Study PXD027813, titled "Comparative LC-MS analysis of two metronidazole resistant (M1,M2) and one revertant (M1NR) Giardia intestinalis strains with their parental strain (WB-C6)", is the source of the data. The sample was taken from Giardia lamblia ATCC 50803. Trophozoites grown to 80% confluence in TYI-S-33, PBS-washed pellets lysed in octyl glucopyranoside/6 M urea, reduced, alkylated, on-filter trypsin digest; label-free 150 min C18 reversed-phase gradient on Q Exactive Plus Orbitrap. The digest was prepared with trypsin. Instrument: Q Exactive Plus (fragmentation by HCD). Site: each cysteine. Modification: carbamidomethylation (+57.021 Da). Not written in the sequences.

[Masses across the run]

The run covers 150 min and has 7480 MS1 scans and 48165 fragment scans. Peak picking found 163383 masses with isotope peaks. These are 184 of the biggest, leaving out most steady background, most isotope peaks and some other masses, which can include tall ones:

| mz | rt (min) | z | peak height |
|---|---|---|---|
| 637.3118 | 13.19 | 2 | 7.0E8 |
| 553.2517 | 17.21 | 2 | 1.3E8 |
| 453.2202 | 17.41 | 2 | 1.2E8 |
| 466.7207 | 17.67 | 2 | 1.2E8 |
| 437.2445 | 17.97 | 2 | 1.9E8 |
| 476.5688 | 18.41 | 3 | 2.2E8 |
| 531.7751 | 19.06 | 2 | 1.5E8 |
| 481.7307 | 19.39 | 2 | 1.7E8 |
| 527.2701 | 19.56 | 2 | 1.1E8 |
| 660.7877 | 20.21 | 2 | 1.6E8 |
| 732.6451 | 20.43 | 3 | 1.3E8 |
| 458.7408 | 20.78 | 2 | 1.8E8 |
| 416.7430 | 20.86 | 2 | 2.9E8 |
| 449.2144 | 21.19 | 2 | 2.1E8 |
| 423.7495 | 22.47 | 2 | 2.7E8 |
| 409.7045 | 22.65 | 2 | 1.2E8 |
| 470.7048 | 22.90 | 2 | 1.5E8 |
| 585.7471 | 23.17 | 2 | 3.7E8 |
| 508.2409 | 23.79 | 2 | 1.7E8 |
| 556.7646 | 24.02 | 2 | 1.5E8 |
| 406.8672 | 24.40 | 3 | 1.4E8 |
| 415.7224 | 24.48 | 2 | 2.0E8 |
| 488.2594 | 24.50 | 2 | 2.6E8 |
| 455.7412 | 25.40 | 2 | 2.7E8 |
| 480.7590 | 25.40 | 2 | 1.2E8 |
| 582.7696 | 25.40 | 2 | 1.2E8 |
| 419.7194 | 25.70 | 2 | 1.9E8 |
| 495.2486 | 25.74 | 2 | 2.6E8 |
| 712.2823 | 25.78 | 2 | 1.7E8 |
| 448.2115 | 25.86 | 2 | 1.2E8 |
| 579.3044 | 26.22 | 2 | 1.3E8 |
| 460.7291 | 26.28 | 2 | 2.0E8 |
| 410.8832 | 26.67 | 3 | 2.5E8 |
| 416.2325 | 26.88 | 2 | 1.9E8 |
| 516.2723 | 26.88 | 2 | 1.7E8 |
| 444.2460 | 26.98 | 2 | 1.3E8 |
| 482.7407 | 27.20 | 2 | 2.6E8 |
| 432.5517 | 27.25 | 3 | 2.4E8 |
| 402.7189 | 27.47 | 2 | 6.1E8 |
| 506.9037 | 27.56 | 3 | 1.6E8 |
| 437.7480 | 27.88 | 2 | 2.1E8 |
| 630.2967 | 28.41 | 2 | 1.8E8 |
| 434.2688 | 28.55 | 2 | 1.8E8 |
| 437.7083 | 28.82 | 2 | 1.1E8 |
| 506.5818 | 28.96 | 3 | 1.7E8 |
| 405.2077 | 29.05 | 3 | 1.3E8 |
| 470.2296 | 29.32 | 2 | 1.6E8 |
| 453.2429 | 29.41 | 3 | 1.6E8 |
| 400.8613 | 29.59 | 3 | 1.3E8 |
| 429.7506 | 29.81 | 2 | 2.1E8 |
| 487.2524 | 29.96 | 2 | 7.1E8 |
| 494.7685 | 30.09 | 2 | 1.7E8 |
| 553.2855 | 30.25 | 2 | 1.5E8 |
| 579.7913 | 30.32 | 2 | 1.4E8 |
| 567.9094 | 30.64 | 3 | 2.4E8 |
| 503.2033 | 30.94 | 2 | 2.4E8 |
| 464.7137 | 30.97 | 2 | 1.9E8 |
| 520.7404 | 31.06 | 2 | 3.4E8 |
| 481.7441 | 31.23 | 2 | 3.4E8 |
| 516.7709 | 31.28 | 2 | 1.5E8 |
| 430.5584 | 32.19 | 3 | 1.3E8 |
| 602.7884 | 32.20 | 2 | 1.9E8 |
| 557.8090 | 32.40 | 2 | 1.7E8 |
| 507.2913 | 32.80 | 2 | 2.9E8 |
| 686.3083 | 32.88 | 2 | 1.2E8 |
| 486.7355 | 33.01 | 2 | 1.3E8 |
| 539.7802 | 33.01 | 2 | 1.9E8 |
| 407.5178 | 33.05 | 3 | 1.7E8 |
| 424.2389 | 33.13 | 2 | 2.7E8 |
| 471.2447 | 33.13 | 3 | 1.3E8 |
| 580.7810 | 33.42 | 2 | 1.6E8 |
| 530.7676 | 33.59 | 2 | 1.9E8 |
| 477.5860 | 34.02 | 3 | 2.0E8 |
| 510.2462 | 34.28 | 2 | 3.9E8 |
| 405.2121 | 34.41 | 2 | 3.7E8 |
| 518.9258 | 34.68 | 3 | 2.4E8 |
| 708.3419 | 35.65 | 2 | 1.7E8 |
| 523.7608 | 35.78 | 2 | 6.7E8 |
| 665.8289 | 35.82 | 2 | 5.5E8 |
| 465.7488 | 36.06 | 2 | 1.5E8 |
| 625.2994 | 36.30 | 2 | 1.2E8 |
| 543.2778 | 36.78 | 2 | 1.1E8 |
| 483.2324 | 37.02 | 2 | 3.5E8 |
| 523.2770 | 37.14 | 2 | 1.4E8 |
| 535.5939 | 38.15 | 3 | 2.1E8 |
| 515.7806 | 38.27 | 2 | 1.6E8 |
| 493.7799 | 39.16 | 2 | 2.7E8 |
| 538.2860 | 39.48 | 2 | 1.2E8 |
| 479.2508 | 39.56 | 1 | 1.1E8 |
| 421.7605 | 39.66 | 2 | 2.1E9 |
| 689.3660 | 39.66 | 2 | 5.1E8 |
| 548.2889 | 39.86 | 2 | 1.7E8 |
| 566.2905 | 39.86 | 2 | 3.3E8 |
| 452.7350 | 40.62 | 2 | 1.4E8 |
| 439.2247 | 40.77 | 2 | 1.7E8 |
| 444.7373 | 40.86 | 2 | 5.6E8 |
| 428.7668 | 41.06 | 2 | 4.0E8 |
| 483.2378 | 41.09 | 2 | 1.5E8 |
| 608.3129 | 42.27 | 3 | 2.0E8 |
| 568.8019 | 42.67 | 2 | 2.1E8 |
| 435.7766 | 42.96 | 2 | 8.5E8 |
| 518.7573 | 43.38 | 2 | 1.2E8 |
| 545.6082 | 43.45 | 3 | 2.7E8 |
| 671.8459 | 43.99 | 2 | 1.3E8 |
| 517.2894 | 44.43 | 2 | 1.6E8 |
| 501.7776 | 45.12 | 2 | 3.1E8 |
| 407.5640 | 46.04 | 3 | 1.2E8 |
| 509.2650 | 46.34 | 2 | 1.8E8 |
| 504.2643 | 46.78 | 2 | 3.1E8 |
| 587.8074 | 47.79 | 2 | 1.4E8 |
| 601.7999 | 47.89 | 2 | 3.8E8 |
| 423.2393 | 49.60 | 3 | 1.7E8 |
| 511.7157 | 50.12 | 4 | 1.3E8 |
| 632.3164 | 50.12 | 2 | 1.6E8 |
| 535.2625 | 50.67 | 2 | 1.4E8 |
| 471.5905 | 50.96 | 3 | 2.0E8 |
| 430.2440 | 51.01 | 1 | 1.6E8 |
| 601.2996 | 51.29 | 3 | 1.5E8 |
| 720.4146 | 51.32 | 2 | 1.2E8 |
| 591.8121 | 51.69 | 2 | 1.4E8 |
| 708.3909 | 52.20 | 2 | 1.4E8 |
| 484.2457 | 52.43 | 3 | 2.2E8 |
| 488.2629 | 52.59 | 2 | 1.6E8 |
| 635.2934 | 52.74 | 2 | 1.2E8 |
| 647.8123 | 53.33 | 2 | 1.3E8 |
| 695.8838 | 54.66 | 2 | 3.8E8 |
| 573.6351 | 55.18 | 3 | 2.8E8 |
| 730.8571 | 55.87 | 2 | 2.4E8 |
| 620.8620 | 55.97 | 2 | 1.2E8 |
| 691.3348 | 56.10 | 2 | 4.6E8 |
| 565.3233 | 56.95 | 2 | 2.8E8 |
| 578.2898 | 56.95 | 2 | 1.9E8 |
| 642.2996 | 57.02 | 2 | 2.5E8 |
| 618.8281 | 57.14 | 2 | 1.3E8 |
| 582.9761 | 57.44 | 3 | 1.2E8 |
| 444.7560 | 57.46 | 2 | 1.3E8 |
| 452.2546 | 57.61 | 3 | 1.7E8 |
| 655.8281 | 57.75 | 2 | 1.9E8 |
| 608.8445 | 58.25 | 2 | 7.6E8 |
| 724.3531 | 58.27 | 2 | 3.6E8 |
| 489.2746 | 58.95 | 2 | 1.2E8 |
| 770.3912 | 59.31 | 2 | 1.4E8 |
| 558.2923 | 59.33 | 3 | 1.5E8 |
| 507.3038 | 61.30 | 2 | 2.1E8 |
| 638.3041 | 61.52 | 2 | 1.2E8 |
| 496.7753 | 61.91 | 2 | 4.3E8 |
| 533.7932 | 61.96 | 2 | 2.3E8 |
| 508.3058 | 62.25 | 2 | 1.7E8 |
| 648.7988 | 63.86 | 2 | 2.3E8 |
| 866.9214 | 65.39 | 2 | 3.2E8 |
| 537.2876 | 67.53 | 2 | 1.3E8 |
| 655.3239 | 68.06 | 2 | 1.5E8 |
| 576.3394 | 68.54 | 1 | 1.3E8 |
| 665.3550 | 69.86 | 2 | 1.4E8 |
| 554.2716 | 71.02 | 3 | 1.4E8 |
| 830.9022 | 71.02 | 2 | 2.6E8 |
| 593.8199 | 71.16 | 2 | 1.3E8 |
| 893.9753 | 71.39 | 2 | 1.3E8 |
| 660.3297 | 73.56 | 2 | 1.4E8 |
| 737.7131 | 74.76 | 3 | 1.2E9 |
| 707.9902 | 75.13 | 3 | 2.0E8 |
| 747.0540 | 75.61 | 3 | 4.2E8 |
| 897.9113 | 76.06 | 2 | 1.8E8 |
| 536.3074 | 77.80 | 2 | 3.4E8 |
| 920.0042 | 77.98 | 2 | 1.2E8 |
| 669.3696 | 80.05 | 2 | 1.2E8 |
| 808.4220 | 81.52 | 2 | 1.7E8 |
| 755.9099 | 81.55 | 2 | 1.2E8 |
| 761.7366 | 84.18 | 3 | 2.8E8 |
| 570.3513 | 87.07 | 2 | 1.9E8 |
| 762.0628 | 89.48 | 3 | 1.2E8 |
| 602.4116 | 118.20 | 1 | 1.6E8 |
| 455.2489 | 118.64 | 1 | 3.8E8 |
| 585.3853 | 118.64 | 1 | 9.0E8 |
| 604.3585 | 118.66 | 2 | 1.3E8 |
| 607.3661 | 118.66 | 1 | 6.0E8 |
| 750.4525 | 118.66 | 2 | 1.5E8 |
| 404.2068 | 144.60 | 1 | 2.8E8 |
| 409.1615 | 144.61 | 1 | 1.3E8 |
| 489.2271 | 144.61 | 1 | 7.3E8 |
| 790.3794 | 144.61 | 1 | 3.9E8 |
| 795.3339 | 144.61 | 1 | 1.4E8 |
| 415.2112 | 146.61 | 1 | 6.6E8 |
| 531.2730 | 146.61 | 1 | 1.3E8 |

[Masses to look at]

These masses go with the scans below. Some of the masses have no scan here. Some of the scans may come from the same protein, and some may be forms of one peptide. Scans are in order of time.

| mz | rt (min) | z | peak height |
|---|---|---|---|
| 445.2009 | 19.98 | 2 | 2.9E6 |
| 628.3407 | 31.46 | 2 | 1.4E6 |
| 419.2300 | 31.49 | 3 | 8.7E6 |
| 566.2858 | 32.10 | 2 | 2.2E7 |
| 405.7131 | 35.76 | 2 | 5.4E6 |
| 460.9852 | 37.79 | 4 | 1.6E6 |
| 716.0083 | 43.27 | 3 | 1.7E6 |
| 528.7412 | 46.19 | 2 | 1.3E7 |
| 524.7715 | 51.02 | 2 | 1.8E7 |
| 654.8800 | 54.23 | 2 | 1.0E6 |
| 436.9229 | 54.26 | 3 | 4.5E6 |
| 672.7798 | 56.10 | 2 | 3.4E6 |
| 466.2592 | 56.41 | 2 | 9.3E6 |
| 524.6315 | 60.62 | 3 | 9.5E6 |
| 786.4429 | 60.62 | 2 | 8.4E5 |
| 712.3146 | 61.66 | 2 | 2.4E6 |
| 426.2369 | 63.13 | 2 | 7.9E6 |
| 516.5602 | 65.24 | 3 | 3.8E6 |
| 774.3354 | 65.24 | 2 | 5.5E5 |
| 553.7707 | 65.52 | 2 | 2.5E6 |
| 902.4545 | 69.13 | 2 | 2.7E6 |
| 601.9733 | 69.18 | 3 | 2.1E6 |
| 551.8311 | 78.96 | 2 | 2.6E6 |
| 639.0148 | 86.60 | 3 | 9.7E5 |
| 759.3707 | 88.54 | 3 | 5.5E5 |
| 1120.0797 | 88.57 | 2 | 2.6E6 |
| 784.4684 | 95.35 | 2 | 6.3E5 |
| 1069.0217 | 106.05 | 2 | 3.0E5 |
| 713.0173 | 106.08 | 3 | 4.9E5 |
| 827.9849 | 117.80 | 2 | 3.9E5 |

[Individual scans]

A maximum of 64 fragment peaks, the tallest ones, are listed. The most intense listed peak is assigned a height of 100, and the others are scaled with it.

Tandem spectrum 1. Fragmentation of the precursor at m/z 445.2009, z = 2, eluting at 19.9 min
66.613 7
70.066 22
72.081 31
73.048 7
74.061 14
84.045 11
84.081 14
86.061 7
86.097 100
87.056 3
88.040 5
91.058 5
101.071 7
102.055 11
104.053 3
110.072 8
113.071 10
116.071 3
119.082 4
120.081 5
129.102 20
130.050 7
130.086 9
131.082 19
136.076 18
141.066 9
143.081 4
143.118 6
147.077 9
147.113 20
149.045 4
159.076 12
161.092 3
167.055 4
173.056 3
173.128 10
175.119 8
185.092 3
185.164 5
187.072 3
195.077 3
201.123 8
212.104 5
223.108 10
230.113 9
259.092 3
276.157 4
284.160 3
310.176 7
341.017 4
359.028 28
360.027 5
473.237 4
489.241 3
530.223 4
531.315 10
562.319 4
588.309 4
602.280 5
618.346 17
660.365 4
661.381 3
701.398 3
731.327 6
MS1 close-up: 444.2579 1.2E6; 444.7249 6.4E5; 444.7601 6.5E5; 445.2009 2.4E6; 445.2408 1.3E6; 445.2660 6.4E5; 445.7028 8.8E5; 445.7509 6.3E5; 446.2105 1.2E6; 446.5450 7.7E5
Best match: GTEEYYK (0.99)
What each peak is: 129.102 y1-H2O, 147.113 y1, 131.082 a2, 136.076 immonium Y, 84.081 immonium K-NH3, 74.061 immonium T, 159.076 b2, 102.055 immonium E, 84.045 immonium E-H2O, 141.066 b2-H2O, 130.086 y1-NH3, 310.176 y2, 731.327 y5, 602.280 y4, 473.237 y3

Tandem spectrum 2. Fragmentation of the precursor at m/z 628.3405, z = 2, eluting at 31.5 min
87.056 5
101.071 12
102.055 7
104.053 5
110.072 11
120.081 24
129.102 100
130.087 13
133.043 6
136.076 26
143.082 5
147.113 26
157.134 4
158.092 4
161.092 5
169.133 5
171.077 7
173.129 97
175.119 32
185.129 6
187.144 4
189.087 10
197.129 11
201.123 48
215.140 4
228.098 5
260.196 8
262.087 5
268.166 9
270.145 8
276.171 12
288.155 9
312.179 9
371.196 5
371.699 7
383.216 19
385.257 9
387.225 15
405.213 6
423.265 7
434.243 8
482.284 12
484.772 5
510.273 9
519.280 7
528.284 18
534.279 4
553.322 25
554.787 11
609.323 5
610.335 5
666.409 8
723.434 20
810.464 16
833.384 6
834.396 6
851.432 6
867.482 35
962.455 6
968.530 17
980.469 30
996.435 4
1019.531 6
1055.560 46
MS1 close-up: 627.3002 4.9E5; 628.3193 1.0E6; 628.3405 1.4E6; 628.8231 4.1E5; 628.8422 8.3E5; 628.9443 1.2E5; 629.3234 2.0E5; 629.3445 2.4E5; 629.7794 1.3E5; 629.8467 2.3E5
Best match: SISTGSGLAVAHR (0.99)
What each peak is: 173.129 a2, 201.123 b2, 1055.560 y11, 867.482 y9, 175.119 y1, 553.322 y5, 723.434 y7, 383.216 y3, 528.284 y11++, 968.530 y10, 810.464 y8, 482.284 y4, 110.072 immonium H, 189.087 int. ST, 288.155 b3, 312.179 y2, 270.145 b3-H2O, 434.243 y9++, 666.409 y6, 171.077 int. ST-H2O, 519.280 y11-H2O++, 185.129 int. LA, 371.196 b4-H2O, 161.092 int. ST-CO, 484.772 y10++, 158.092 y1-NH3, 157.134 int. LA-CO
Looks chimeric with: FKEQNADYLK (2+, m/z 628.32): 147.113 y1, 260.196 y2, 276.171 b2, 405.213 b3, 609.323 y5, 833.384 b7, 851.432 y7, 980.469 y8

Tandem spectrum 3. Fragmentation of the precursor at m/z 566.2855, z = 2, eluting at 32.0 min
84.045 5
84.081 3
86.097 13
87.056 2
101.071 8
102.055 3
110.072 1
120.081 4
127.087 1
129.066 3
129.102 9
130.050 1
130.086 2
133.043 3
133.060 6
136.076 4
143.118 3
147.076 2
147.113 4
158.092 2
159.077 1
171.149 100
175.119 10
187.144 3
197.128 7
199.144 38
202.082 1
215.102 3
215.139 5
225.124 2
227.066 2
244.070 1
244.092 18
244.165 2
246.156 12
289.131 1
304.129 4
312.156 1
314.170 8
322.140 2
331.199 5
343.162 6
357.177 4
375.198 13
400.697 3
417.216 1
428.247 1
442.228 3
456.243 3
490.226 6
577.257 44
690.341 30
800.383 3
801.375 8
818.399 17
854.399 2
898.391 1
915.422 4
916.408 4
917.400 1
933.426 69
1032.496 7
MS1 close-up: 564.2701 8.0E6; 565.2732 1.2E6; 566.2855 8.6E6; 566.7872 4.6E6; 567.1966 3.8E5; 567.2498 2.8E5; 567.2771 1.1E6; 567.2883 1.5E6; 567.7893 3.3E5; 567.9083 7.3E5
Best match: VVDQLSDEAR (0.99)
What each peak is: 171.149 a2, 933.426 y8, 577.257 y5, 199.144 b2, 690.341 y6, 244.092 int. DQ, 818.399 y7, 375.198 y3, 86.097 immonium L/I, 246.156 y2, 175.119 y1, 314.170 b3, 801.375 y7-NH3, 101.071 immonium Q, 1032.496 y9, 490.226 y4, 343.162 int. VDQ, 84.045 immonium E-H2O, 916.408 y8-NH3, 915.422 y8-H2O, 357.177 int. DQL, 400.697 y7-H2O++, 442.228 b4, 800.383 y7-H2O, 102.055 immonium E, 456.243 int. VDQL, 215.102 int. VD, 158.092 y1-NH3, 289.131 y5++

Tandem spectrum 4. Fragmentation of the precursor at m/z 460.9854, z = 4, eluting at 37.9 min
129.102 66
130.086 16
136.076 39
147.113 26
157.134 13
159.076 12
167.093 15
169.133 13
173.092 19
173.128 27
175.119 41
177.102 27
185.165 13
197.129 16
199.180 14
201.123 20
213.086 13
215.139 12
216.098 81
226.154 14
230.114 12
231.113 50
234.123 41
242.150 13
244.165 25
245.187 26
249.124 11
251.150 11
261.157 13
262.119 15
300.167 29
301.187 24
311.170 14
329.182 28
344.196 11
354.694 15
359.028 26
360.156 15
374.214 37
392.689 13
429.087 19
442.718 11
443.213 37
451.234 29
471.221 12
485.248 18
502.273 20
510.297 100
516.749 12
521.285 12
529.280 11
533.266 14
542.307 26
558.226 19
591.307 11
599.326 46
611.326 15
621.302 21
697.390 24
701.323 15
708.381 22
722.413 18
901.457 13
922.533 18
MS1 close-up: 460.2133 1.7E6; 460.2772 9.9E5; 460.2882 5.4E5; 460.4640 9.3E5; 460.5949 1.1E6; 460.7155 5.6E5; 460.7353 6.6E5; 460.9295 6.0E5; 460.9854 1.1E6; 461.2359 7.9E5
Best match: KYLHPFDPDQPQAQR as its M+1 isotope (0.90)
What each peak is: 599.326 y5, 175.119 y1, 136.076 immonium Y, 374.214 y3, 300.167 y5++, 451.234 b7++, 542.307 b4, 621.302 b10++, 502.273 y4, 485.248 y4-NH3, 360.156 int. PFD, 901.457 b7, 442.718 b7-NH3++

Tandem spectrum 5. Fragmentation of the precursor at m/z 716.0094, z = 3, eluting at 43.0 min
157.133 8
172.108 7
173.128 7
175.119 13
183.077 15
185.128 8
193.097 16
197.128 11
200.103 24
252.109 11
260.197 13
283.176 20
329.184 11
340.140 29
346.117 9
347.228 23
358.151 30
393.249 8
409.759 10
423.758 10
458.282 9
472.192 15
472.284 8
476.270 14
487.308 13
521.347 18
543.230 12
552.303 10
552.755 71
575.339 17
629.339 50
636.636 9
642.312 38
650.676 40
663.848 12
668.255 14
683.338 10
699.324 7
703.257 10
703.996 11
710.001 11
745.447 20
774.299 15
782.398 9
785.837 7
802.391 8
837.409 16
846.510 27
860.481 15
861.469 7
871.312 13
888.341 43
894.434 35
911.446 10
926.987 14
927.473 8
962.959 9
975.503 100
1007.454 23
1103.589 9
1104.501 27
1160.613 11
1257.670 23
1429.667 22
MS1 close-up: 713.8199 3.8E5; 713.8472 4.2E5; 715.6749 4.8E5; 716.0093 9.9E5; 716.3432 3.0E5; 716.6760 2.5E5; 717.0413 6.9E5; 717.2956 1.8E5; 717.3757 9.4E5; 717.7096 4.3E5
Best match: GYHNACANPGKDDGIVESLK as its M+1 isotope (0.99)
What each peak is: 975.503 y9, 629.339 y12++, 888.341 b8, 642.312 y18+++, 894.434 y17++, 358.151 b3, 340.140 b3-H2O, 347.228 y3, 1257.670 y12, 745.447 y7, 283.176 int. PGK, 575.339 y5, 193.097 a2, 837.409 y16++, 774.299 b7, 472.192 b4, 860.481 y8, 476.270 y4, 871.312 b8-NH3, 260.197 y2, 543.230 b5, 1160.613 y11, 710.001 parent-NH3+++, 252.109 int. HN, 703.257 b6, 552.303 y10++, 962.959 y18++, 1103.589 y10, 346.117 int. NAC, 785.837 b15++

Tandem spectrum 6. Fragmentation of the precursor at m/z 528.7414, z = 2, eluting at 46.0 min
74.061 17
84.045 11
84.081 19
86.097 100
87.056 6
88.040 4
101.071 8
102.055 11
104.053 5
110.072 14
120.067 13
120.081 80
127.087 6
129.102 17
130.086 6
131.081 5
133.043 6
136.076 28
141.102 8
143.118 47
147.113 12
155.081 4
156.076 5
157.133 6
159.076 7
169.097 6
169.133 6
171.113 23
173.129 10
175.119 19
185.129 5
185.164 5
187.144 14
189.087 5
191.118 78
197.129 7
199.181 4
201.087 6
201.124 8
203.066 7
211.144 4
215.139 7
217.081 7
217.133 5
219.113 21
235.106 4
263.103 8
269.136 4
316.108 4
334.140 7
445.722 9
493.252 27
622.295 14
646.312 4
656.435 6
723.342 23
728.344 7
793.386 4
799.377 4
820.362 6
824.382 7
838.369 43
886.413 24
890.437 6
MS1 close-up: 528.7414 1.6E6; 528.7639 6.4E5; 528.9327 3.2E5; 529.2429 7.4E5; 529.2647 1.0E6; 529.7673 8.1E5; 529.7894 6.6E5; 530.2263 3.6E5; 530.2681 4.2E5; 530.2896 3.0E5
Best match: AFDTEGFNR (0.99)
What each peak is: 120.081 immonium F, 191.118 a2, 838.369 y7, 493.252 y4, 723.342 y6, 219.113 b2, 175.119 y1, 74.061 immonium T, 622.295 y5, 84.045 immonium E-H2O, 102.055 immonium E, 334.140 b3, 820.362 y7-H2O, 87.056 immonium N, 88.040 immonium D

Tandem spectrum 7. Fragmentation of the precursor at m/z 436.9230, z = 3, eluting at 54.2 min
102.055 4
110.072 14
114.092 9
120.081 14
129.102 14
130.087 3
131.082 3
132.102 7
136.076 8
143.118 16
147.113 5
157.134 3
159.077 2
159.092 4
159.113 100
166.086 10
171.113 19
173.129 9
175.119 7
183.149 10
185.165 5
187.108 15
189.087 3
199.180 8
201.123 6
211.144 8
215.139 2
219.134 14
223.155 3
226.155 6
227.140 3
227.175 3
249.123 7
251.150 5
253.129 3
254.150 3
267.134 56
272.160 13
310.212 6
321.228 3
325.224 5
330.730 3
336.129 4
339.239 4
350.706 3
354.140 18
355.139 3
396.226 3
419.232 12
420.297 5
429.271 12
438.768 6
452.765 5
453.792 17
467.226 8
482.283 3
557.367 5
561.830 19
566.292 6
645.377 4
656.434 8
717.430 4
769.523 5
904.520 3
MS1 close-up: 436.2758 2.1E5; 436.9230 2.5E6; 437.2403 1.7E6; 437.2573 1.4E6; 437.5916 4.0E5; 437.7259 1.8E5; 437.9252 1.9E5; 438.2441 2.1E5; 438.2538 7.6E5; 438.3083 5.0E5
Best match: SVSEHIVKPISL (0.99)
What each peak is: 159.113 a2, 561.830 y10++, 354.140 int. SEH, 453.792 y8++, 187.108 b2, 110.072 immonium H, 219.134 y2, 429.271 y4, 114.092 y1-H2O, 467.226 int. SEHI, 656.434 y6, 132.102 y1, 201.123 y2-H2O, 325.224 int. VKP, 557.367 y5, 769.523 y7, 102.055 immonium E, 336.129 int. SEH-H2O, 339.239 int. KPI

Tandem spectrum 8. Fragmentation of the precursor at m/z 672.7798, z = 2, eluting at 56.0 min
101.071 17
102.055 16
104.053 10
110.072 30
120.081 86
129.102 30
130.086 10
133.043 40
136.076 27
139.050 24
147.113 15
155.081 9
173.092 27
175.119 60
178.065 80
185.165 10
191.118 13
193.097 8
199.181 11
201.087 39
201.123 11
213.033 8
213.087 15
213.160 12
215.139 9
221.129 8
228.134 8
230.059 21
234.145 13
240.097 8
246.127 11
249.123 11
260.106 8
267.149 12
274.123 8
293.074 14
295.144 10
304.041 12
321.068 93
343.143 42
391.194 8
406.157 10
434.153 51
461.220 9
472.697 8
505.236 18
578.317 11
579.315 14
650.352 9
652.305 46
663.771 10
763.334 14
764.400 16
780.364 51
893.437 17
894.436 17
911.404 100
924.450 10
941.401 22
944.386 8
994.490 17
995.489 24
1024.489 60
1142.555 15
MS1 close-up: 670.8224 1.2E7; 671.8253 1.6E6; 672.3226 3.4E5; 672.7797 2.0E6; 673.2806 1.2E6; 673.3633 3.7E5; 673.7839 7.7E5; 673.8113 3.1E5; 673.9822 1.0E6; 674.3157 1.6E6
Best match: CCIMQFNTDR (0.99)
What each peak is: 911.404 y7, 321.068 b2, 120.081 immonium F, 175.119 y1, 1024.489 y8, 780.364 y6, 434.153 b3, 652.305 y5, 133.043 a1, 505.236 y4, 101.071 immonium Q, 293.074 a2, 763.334 y6-NH3, 246.127 int. CI-CO, 406.157 a3, 104.053 immonium M, 663.771 parent-H2O++, 274.123 int. CI, 391.194 y3, 260.106 int. MQ

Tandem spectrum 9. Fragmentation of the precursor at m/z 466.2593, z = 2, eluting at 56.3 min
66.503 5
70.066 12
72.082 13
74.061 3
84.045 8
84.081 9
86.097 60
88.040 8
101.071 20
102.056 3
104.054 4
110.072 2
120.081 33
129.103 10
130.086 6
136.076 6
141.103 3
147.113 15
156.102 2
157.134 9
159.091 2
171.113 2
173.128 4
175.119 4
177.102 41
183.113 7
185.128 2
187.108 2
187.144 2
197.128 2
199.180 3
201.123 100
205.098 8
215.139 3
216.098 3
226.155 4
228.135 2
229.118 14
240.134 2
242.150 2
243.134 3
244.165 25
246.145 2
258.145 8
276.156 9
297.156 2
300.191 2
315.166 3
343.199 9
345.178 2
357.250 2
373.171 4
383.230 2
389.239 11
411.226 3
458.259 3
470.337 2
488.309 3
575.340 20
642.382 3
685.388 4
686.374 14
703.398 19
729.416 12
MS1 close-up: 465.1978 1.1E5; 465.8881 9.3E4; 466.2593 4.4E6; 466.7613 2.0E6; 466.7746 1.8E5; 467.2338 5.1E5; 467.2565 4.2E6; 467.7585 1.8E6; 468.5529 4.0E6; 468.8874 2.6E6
Best match: DLQSVLEK (0.99)
What each peak is: 201.123 a2, 86.097 immonium L/I, 101.071 immonium Q, 575.340 y5, 703.398 y6, 147.113 y1, 229.118 b2, 686.374 y6-NH3, 72.082 immonium V, 389.239 y3, 129.103 y1-H2O, 343.199 y6-H2O++, 84.081 immonium K-NH3, 276.156 y2, 258.145 y2-H2O, 88.040 a1, 84.045 immonium E-H2O, 130.086 y1-NH3, 685.388 y6-H2O, 243.134 int. LE, 102.056 immonium E, 488.309 y4, 216.098 int. QS, 315.166 int. QSV, 215.139 int. LE-CO, 297.156 int. QSV-H2O, 187.108 int. SV, 300.191 int. SVL, 242.150 int. LQ

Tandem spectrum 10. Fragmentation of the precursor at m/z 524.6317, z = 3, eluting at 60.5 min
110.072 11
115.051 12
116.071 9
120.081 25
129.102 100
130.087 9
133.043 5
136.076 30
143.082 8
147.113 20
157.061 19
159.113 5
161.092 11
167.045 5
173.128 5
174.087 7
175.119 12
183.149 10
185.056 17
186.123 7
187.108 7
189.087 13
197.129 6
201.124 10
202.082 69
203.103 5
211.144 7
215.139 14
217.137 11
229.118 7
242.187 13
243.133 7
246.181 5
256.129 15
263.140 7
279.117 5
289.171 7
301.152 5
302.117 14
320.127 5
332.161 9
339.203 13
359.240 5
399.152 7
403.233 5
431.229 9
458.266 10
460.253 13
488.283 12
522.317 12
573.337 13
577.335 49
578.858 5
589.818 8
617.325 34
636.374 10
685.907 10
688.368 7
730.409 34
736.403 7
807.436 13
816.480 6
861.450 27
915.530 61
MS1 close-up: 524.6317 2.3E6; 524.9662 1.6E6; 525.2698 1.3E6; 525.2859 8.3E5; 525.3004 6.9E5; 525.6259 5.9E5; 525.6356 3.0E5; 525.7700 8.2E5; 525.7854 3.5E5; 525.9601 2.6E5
Best match: SNVDLKPLQPSFVK (0.99)
What each peak is: 129.102 y1-H2O, 202.082 b2, 915.530 y8, 577.335 y5, 120.081 immonium F, 147.113 y1, 185.056 b2-NH3, 339.203 int. PLQ, 522.317 y9++, 458.266 y8++, 685.907 y12++, 636.374 y11++, 431.229 int. PSFV, 332.161 int. PSF, 130.087 y1-NH3, 688.368 y6-NH3, 174.087 a2, 736.403 b7-H2O, 399.152 b4-NH3, 289.171 y5++, 197.129 y3++, 246.181 y2, 578.858 y10++, 301.152 b3

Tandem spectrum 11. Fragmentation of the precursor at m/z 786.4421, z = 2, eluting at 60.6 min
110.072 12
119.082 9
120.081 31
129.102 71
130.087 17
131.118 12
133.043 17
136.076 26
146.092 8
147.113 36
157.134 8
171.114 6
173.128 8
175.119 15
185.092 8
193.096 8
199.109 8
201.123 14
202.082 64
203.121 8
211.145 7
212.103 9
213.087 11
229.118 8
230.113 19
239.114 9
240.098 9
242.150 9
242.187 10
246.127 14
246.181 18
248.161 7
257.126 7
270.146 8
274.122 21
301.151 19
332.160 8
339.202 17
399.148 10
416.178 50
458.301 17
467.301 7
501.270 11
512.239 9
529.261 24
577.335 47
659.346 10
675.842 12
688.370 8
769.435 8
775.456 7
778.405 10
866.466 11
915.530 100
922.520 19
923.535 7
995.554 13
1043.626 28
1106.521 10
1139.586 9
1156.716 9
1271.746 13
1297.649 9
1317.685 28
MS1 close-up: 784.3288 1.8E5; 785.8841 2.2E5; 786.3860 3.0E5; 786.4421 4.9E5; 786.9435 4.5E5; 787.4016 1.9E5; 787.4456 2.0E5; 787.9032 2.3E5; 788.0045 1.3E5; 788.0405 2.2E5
The same neutral mass as scan 10, in a different charge state and at about the same time. Shared peaks include that scan's b2, b3, y1, y2, y5 and y8.
Best match: SNVDLKPLQPSFVK (0.99)
What each peak is: 915.530 y8, 129.102 y1-H2O, 202.082 b2, 416.178 b4, 577.335 y5, 147.113 y1, 120.081 immonium F, 1043.626 y9, 529.261 b5, 301.151 b3, 246.181 y2, 339.202 int. PLQ, 130.087 y1-NH3, 201.123 int. DL-CO, 1271.746 y11, 995.554 b9, 501.270 a5, 399.148 b4-NH3, 242.187 int. LK, 512.239 b5-NH3, 1156.716 y10, 242.150 int. LQ, 185.092 int. PS, 332.160 int. PSF, 688.370 y6-NH3, 229.118 int. DL, 211.145 int. PL, 467.301 int. KPLQ

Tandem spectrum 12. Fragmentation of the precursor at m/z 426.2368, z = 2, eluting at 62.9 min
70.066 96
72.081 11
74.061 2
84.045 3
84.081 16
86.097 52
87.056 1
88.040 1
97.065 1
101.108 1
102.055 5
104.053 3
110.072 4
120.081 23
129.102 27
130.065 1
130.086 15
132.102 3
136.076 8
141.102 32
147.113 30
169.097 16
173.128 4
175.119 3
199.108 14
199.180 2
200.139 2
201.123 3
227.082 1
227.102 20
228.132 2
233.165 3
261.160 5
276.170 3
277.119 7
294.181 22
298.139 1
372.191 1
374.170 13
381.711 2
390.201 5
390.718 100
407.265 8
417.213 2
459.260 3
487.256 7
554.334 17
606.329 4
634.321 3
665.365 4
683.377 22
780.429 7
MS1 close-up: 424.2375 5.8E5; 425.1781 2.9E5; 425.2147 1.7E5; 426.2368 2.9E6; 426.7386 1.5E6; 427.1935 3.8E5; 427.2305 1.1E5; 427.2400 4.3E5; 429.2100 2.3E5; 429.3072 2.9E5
Best match: APEFLFK (0.99)
What each peak is: 390.718 y6++, 70.066 immonium P, 86.097 immonium L/I, 141.102 a2, 147.113 y1, 129.102 y1-H2O, 120.081 immonium F, 294.181 y2, 683.377 y5, 227.102 int. PE, 554.334 y4, 169.097 b2, 84.081 immonium K-NH3, 130.086 y1-NH3, 199.108 int. PE-CO, 374.170 int. PEF, 407.265 y3, 487.256 int. PEFL, 780.429 y6, 277.119 int. EF, 102.055 immonium E, 261.160 int. FL, 390.201 int. EFL, 665.365 y5-H2O, 276.170 y2-H2O, 84.045 immonium E-H2O, 233.165 int. FL-CO, 634.321 int. PEFLF, 381.711 y6-H2O++, 372.191 int. EFL-H2O, 101.108 immonium K, 298.139 b3

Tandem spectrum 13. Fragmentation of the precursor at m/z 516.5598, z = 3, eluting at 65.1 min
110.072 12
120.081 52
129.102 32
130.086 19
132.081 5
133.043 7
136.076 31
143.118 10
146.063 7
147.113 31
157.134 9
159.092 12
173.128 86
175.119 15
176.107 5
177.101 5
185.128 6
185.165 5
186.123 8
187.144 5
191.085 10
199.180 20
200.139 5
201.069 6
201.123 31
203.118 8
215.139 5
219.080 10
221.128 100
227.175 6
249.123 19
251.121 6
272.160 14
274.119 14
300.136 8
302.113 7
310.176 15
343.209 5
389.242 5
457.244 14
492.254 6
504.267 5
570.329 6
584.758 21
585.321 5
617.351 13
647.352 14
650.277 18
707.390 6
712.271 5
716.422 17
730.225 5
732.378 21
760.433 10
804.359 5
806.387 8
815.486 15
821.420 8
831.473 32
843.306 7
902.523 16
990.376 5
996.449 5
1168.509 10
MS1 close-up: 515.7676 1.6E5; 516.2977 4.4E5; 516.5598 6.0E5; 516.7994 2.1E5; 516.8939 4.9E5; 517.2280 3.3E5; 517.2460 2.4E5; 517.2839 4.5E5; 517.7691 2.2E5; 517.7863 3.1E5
Best match: TFMGDCEHIFYK (0.99)
What each peak is: 221.128 a2, 120.081 immonium F, 129.102 y1-H2O, 136.076 immonium Y, 147.113 y1, 584.758 y9++, 130.086 y1-NH3, 249.123 b2, 650.277 y10++, 310.176 y2, 457.244 y3, 110.072 immonium H, 1168.509 y9, 133.043 immonium C(cam), 707.390 y5, 570.329 y4
Looks chimeric with: SIALWNTVK (2+, m/z 516.30): 201.123 b2, 272.160 b3, 647.352 y5, 760.433 y6, 831.473 y7

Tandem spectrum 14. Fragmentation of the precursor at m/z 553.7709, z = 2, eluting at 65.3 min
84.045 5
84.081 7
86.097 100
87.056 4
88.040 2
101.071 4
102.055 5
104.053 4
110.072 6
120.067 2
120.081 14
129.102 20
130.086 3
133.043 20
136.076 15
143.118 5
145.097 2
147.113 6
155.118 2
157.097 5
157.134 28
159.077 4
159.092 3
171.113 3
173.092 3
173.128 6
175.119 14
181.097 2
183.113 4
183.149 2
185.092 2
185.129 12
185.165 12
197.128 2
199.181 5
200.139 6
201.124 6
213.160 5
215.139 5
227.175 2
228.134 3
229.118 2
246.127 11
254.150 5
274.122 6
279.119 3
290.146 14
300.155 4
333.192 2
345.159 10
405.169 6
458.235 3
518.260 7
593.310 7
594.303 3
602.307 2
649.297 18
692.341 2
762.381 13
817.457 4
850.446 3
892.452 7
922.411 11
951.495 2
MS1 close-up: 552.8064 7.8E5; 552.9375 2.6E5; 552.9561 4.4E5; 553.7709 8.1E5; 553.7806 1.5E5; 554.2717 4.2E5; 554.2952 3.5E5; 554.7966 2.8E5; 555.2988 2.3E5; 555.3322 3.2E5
Best match: ALCLMIDDR (0.99)
What each peak is: 86.097 immonium L/I, 157.134 a2, 133.043 immonium C(cam), 649.297 y5, 175.119 y1, 290.146 y2, 762.381 y6, 185.129 b2, 922.411 y7, 246.127 int. LC-CO, 345.159 b3, 518.260 y4, 274.122 int. LC, 201.124 int. ID-CO, 405.169 y3, 104.053 immonium M, 88.040 immonium D, 229.118 int. ID

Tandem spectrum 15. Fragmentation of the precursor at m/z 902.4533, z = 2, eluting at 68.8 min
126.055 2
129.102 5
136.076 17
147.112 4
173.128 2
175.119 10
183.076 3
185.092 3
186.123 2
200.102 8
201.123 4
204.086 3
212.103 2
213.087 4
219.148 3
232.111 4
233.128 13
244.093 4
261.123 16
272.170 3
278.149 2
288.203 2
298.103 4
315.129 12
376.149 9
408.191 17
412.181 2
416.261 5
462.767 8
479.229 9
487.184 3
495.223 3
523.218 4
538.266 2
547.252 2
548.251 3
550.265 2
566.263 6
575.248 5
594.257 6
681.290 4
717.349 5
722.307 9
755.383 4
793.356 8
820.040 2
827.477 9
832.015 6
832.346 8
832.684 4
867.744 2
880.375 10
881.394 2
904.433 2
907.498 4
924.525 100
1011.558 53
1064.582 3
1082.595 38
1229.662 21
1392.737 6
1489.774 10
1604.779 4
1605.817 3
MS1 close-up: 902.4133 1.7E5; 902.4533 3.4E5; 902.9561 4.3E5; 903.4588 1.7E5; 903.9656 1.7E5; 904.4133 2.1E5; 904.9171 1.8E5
Best match: AQDPYFASPPTNVQIR (0.99)
What each peak is: 924.525 y8, 1011.558 y9, 1082.595 y10, 1229.662 y11, 136.076 immonium Y, 408.191 int. PYF, 261.123 int. PY, 233.128 int. PY-CO, 315.129 b3, 880.375 b8, 175.119 y1, 1489.774 y13, 722.307 b6, 479.229 int. PYFA, 376.149 int. DPY, 827.477 y7, 793.356 b7, 462.767 y8++, 200.102 b2, 566.263 int. PYFAS, 1392.737 y12, 416.261 y3, 575.248 b5, 523.218 int. DPYF, 907.498 y8-NH3, 213.087 int. DP, 244.093 int. QD, 298.103 b3-NH3, 183.076 b2-NH3, 1064.582 y10-H2O, 185.092 int. SP, 412.181 b4, 547.252 a5, 288.203 y2

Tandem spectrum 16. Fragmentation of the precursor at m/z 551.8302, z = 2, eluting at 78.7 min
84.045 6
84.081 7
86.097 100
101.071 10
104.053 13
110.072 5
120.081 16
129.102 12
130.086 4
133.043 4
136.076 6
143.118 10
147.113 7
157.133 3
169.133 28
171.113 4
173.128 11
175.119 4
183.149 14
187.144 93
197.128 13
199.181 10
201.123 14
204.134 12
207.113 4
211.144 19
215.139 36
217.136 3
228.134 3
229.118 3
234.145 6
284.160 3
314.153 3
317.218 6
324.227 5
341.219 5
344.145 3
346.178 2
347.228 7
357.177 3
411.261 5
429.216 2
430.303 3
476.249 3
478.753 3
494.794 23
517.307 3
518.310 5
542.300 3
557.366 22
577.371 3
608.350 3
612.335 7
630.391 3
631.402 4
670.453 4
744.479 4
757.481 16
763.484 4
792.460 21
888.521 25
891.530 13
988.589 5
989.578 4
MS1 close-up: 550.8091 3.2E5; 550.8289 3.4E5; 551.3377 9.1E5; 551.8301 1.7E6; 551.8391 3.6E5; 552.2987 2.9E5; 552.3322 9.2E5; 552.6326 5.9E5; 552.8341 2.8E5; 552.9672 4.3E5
Best match: TLMSLPIISK (0.99)
What each peak is: 86.097 immonium L/I, 187.144 a2, 215.139 b2, 888.521 y8, 557.366 y5, 757.481 y7, 201.123 int. SL, 197.128 b2-H2O, 104.053 immonium M, 129.102 y1-H2O, 173.128 int. SL-CO, 147.113 y1, 84.081 immonium K-NH3, 347.228 y3, 234.145 y2, 411.261 int. SLPI, 324.227 int. LPI, 670.453 y6, 130.086 y1-NH3, 429.216 int. MSLP, 346.178 b3
Looks chimeric with: LPVSQFLLGK (2+, m/z 551.34): 204.134 y2, 211.144 b2, 317.218 y3, 430.303 y4, 577.371 y5, 792.460 y7, 891.530 y8

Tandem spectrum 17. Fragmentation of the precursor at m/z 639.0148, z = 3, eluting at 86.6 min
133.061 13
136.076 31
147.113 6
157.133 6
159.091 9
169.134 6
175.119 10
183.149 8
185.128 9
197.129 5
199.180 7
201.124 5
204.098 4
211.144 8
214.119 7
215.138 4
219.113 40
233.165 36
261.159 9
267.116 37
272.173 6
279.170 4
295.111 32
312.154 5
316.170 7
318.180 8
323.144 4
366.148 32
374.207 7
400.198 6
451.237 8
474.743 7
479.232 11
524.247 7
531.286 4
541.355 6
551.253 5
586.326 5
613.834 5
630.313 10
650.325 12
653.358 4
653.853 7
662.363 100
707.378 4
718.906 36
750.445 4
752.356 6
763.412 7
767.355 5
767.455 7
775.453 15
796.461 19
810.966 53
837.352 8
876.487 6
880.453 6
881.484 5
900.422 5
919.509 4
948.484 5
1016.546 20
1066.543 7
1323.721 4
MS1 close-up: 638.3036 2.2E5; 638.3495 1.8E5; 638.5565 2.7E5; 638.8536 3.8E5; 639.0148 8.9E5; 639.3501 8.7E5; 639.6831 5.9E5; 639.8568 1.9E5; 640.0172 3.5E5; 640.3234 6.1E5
Best match: YMAIIPTMLNPEIRPR (0.99)
What each peak is: 662.363 y11++, 810.966 y14++, 267.116 a2, 718.906 y12++, 366.148 b3, 295.111 b2, 136.076 immonium Y, 775.453 y13++, 479.232 b4, 175.119 y1, 185.128 int. AI, 451.237 a4, 211.144 int. IP, 183.149 int. IP-CO, 653.853 y11-NH3++, 767.455 y6, 316.170 int. MAI, 272.173 y2, 876.487 y15++, 157.133 int. AI-CO, 541.355 y4, 613.834 y10++, 653.358 y11-H2O++, 1323.721 y11

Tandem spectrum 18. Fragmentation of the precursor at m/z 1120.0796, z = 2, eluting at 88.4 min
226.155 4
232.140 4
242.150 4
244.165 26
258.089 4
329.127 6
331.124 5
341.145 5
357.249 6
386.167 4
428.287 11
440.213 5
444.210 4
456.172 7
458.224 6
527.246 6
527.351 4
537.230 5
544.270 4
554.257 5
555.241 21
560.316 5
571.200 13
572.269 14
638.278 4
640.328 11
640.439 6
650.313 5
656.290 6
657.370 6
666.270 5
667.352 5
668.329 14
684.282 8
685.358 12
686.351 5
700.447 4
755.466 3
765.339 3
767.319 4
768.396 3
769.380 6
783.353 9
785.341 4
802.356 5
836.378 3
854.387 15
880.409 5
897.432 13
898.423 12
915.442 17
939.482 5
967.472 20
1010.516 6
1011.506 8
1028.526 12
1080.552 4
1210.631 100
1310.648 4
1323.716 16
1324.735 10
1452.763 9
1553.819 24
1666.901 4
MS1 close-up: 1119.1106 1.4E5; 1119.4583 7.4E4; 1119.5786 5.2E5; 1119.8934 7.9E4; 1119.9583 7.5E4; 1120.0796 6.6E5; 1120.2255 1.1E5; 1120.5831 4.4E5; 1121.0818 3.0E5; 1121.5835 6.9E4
Best match: IGATDNITEIPQDDDLVALPK as its M+1 isotope (0.99)
What each peak is: 1210.631 y11, 244.165 y2, 1553.819 y14, 555.241 b6-NH3, 915.442 b9, 1323.716 y12, 668.329 b7-NH3, 572.269 b6, 571.200 int. PQDDD, 897.432 b9-H2O, 685.358 b7, 1028.526 b10, 898.423 b9-NH3, 428.287 y4, 1452.763 y13, 1011.506 b10-NH3, 684.282 int. PQDDDL, 456.172 int. PQDD, 357.249 y3, 458.224 b5, 640.439 y6, 769.380 b8-NH3, 1010.516 b10-H2O, 554.257 b6-H2O, 939.482 y17-H2O++, 440.213 b5-H2O, 341.145 int. PQD, 331.124 int. TDN, 242.150 b3, 226.155 y2-H2O, 527.351 y5, 1666.901 y15, 444.210 int. TDNI, 544.270 a6, 768.396 b8-H2O, 755.466 y7

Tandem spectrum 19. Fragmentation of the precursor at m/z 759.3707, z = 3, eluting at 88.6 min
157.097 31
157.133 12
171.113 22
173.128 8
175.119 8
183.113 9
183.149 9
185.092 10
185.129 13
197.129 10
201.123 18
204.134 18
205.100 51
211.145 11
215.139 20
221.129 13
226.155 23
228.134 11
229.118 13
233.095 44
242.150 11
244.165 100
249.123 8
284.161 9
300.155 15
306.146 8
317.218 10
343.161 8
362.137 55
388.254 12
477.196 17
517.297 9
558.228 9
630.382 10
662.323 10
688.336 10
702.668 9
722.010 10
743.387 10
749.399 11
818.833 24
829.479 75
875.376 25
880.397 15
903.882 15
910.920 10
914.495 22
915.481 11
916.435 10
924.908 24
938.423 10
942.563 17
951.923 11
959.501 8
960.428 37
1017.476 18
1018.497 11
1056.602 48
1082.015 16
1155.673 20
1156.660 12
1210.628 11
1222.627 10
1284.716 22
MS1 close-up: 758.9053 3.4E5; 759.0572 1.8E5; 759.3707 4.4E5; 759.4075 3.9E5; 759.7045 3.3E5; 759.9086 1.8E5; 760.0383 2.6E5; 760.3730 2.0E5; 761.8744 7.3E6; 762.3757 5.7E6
Best match: IGATDNITEIPQDDDLVALPK with a calcium ion in place of two protons (+37.947 Da); the site is not settled (0.40)
What each peak is: 244.165 y2, 226.155 y2-H2O, 171.113 b2, 1082.015 y20++, 1210.628 y11, 242.150 b3, 702.668 y19+++

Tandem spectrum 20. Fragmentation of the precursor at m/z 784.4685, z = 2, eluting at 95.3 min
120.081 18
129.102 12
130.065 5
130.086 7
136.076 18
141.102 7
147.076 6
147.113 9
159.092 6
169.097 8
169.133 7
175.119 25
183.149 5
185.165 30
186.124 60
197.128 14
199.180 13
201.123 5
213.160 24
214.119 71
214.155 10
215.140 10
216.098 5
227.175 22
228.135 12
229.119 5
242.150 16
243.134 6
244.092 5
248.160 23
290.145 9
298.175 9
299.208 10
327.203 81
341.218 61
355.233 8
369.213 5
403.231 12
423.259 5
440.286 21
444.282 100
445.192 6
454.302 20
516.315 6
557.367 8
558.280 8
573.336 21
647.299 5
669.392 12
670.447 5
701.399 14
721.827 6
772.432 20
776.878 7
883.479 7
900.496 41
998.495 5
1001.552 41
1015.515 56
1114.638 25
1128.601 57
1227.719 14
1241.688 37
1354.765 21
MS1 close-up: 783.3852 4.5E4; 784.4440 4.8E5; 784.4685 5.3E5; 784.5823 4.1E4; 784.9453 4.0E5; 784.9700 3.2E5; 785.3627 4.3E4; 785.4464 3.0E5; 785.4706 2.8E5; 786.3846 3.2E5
Best match: LVQLLTDDLLPVTK (0.99)
What each peak is: 444.282 y4, 341.218 b3, 900.496 y8, 1001.552 y9, 185.165 a2, 1114.638 y10, 213.160 b2, 248.160 y2, 454.302 b4, 1227.719 y11, 129.102 y1-H2O, 669.392 y12-H2O++, 147.113 y1, 298.175 int. PVT, 355.233 int. QLL, 557.367 y5, 883.479 y8-NH3, 130.086 y1-NH3, 445.192 int. LTDD, 670.447 y6

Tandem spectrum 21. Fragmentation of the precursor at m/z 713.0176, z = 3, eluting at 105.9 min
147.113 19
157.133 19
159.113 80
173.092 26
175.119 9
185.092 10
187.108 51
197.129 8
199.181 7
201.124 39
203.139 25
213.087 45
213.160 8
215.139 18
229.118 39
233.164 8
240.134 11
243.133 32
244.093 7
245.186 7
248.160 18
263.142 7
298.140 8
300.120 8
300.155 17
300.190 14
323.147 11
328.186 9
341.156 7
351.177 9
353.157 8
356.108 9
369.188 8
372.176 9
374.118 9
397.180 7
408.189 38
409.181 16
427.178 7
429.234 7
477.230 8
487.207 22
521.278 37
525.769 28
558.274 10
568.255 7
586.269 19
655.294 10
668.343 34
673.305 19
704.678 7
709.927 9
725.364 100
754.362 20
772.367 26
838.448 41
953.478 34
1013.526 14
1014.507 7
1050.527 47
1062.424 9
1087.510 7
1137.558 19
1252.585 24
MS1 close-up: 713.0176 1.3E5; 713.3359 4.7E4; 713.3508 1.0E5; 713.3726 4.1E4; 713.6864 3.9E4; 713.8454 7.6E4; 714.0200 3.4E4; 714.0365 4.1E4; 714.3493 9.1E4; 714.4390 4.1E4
Best match: SVLEEDVLDSPDLGFLCTK (0.99)
What each peak is: 725.364 y6, 159.113 a2, 187.108 b2, 1050.527 y9, 213.087 int. PD, 838.448 y7, 229.118 int. LD, 201.124 int. LD-CO, 408.189 y3, 521.278 y4, 953.478 y8, 668.343 y5, 243.133 int. LE, 525.769 y9++, 772.367 b7, 1252.585 y11, 754.362 b7-H2O, 1137.558 y10, 673.305 b6, 147.113 y1, 248.160 y2, 215.139 int. LE-CO, 300.190 b3, 655.294 b6-H2O, 558.274 b5, 185.092 int. SP, 356.108 int. EED-H2O, 372.176 int. LEE, 374.118 int. EED, 328.186 int. DVL, 300.120 int. DSP, 213.160 int. VL, 429.234 b4, 1087.510 b10

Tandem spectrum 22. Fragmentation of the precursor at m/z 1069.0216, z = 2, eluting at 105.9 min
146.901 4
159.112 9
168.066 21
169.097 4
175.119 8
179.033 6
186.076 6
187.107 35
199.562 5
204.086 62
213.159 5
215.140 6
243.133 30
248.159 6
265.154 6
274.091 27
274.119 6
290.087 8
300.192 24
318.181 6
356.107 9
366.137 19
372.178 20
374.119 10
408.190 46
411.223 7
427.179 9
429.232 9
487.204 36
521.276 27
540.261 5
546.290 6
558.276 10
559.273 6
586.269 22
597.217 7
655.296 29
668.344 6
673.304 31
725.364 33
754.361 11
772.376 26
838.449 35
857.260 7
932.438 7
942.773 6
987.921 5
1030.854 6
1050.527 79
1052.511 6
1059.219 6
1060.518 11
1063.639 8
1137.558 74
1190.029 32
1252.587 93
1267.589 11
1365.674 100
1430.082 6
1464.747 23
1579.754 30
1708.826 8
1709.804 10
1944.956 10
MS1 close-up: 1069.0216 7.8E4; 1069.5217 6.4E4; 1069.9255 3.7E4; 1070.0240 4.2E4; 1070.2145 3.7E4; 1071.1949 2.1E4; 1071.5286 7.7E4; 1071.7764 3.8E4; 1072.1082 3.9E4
The same neutral mass as scan 21, at another charge and at about the same time. The peaks in common include scan 21's y3, y4, y5, y6, y7, y9, y10 and y11.
Best match: SVLEEDVLDSPDLGFLCTK (0.99)
What each peak is: 1365.674 y12, 1252.587 y11, 1050.527 y9, 1137.558 y10, 408.190 y3, 487.204 int. LEED, 187.107 b2, 838.449 y7, 725.364 y6, 673.304 b6, 243.133 int. LE, 1579.754 y14, 655.296 b6-H2O, 521.276 y4, 772.376 b7, 300.192 b3, 1464.747 y13, 372.178 int. LEE, 754.361 b7-H2O, 374.119 int. EED, 558.276 b5, 356.107 int. EED-H2O, 159.112 a2, 429.232 b4, 411.223 b4-H2O, 215.140 int. LE-CO, 318.181 int. LGF, 668.344 y5, 248.159 y2, 540.261 b5-H2O, 213.159 int. VL, 169.097 b2-H2O

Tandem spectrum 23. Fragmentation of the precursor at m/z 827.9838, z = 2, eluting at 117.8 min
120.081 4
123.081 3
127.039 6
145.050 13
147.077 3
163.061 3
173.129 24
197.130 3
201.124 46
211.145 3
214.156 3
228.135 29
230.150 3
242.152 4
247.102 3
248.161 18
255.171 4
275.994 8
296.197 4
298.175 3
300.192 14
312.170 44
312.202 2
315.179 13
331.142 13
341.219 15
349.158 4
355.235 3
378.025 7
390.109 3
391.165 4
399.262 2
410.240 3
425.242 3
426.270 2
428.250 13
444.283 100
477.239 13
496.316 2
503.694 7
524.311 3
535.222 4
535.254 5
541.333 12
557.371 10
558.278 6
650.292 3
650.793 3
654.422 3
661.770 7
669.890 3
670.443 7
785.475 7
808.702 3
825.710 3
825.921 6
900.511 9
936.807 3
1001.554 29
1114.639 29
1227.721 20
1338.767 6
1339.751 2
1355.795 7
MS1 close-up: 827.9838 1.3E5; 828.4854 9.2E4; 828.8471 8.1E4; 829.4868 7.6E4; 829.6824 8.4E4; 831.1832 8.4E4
Relative to scan 20, this peptide measures about 87.03 Da heavier. The peaks in common include that scan's y2, y4, y5, y6, y8, y9, y10 and y11. Moved by the same mass: scan 20's b2 to 300.192 (b3 here), b3 to 428.250 (b4 here), b4 to 541.333 (b5 here).
Best match: SLVQLLTDDLLPVTK (0.99)
What each peak is: 444.283 y4, 201.124 b2, 1001.554 y9, 1114.639 y10, 228.135 int. VQ, 173.129 a2, 1227.721 y11, 248.161 y2, 341.219 int. LVQ, 300.192 b3, 428.250 b4, 541.333 b5, 557.371 y5, 900.511 y8, 785.475 y7, 1355.795 y12, 670.443 y6, 1338.767 y12-NH3, 242.152 int. QL, 211.145 int. LP, 669.890 y12-NH3++, 524.311 b5-NH3, 654.422 b6, 410.240 b4-H2O, 355.235 int. QLL, 298.175 int. PVT, 197.130 int. PV, 214.156 int. QL-CO, 230.150 y2-H2O, 426.270 y4-H2O

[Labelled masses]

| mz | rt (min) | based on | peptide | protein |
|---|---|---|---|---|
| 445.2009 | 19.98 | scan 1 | GTEEYYK | Uncharacterized protein (A8BEW2) |
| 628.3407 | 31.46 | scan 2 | SISTGSGLAVAHR | Uncharacterized protein (A8BEW2) |
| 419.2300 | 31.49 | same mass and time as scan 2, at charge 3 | SISTGSGLAVAHR | Uncharacterized protein (A8BEW2) |
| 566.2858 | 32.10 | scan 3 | VVDQLSDEAR | Uncharacterized protein (A8BEW2) |
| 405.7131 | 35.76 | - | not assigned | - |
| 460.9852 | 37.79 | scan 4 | KYLHPFDPDQPQAQR as its M+1 isotope | Uncharacterized protein (A8BEW2) |
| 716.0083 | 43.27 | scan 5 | GYHNACANPGKDDGIVESLK as its M+1 isotope | Uncharacterized protein (A8BEW2) |
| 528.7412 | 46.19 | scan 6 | AFDTEGFNR | Uncharacterized protein (A8BEW2) |
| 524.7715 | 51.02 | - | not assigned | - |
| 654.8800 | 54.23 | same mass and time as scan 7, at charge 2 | SVSEHIVKPISL | Uncharacterized protein (A8BEW2) |
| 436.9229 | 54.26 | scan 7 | SVSEHIVKPISL | Uncharacterized protein (A8BEW2) |
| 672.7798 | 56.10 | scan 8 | CCIMQFNTDR | Uncharacterized protein (A8BEW2) |
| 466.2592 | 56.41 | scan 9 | DLQSVLEK | Uncharacterized protein (A8BEW2) |
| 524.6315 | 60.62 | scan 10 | SNVDLKPLQPSFVK | Uncharacterized protein (A8BEW2) |
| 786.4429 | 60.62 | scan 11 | SNVDLKPLQPSFVK | Uncharacterized protein (A8BEW2) |
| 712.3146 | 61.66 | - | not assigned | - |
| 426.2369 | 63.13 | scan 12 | APEFLFK | Uncharacterized protein (A8BEW2) |
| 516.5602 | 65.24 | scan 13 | TFMGDCEHIFYK | Uncharacterized protein (A8BEW2) |
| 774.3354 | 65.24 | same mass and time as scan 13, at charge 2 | TFMGDCEHIFYK | Uncharacterized protein (A8BEW2) |
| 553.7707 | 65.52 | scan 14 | ALCLMIDDR | Uncharacterized protein (A8BEW2) |
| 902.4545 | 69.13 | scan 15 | AQDPYFASPPTNVQIR | Uncharacterized protein (A8BEW2) |
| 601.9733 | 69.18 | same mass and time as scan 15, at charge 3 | AQDPYFASPPTNVQIR | Uncharacterized protein (A8BEW2) |
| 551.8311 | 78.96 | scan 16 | TLMSLPIISK | Uncharacterized protein (A8BEW2) |
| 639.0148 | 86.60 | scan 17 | YMAIIPTMLNPEIRPR | Uncharacterized protein (A8BEW2) |
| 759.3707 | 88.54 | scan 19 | IGATDNITEIPQDDDLVALPK and a calcium ion in place of two protons (+37.947 Da), position not fixed by the fragments (only a guess) | Uncharacterized protein (A8BEW2), if the peptide is right |
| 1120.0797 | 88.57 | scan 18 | IGATDNITEIPQDDDLVALPK as its M+1 isotope | Uncharacterized protein (A8BEW2) |
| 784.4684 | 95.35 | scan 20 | LVQLLTDDLLPVTK | Uncharacterized protein (A8BEW2) |
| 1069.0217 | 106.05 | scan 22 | SVLEEDVLDSPDLGFLCTK | Uncharacterized protein (A8BEW2) |
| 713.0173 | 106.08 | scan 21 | SVLEEDVLDSPDLGFLCTK | Uncharacterized protein (A8BEW2) |
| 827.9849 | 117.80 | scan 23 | SLVQLLTDDLLPVTK | Uncharacterized protein (A8BEW2) |

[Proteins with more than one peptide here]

- Scans 1, 2, 3, 4, 5, 6, 7, 8, 9, 10, 11, 12, 13, 14, 15, 16, 17, 18, 20, 21, 22 and 23: 20 peptides of Uncharacterized protein (GL50803_009183, A8BEW2). These scans cover residues 900-907, 921-932, 953-968, 973-989, 1007-1021, 1114-1134, 1138-1171, 1187-1205, 1238-1250, 1274-1287, 1451-1457, 1473-1482, 1497-1537 and 1545-1560 of its 1904 residues. Scan 19 may belong here too.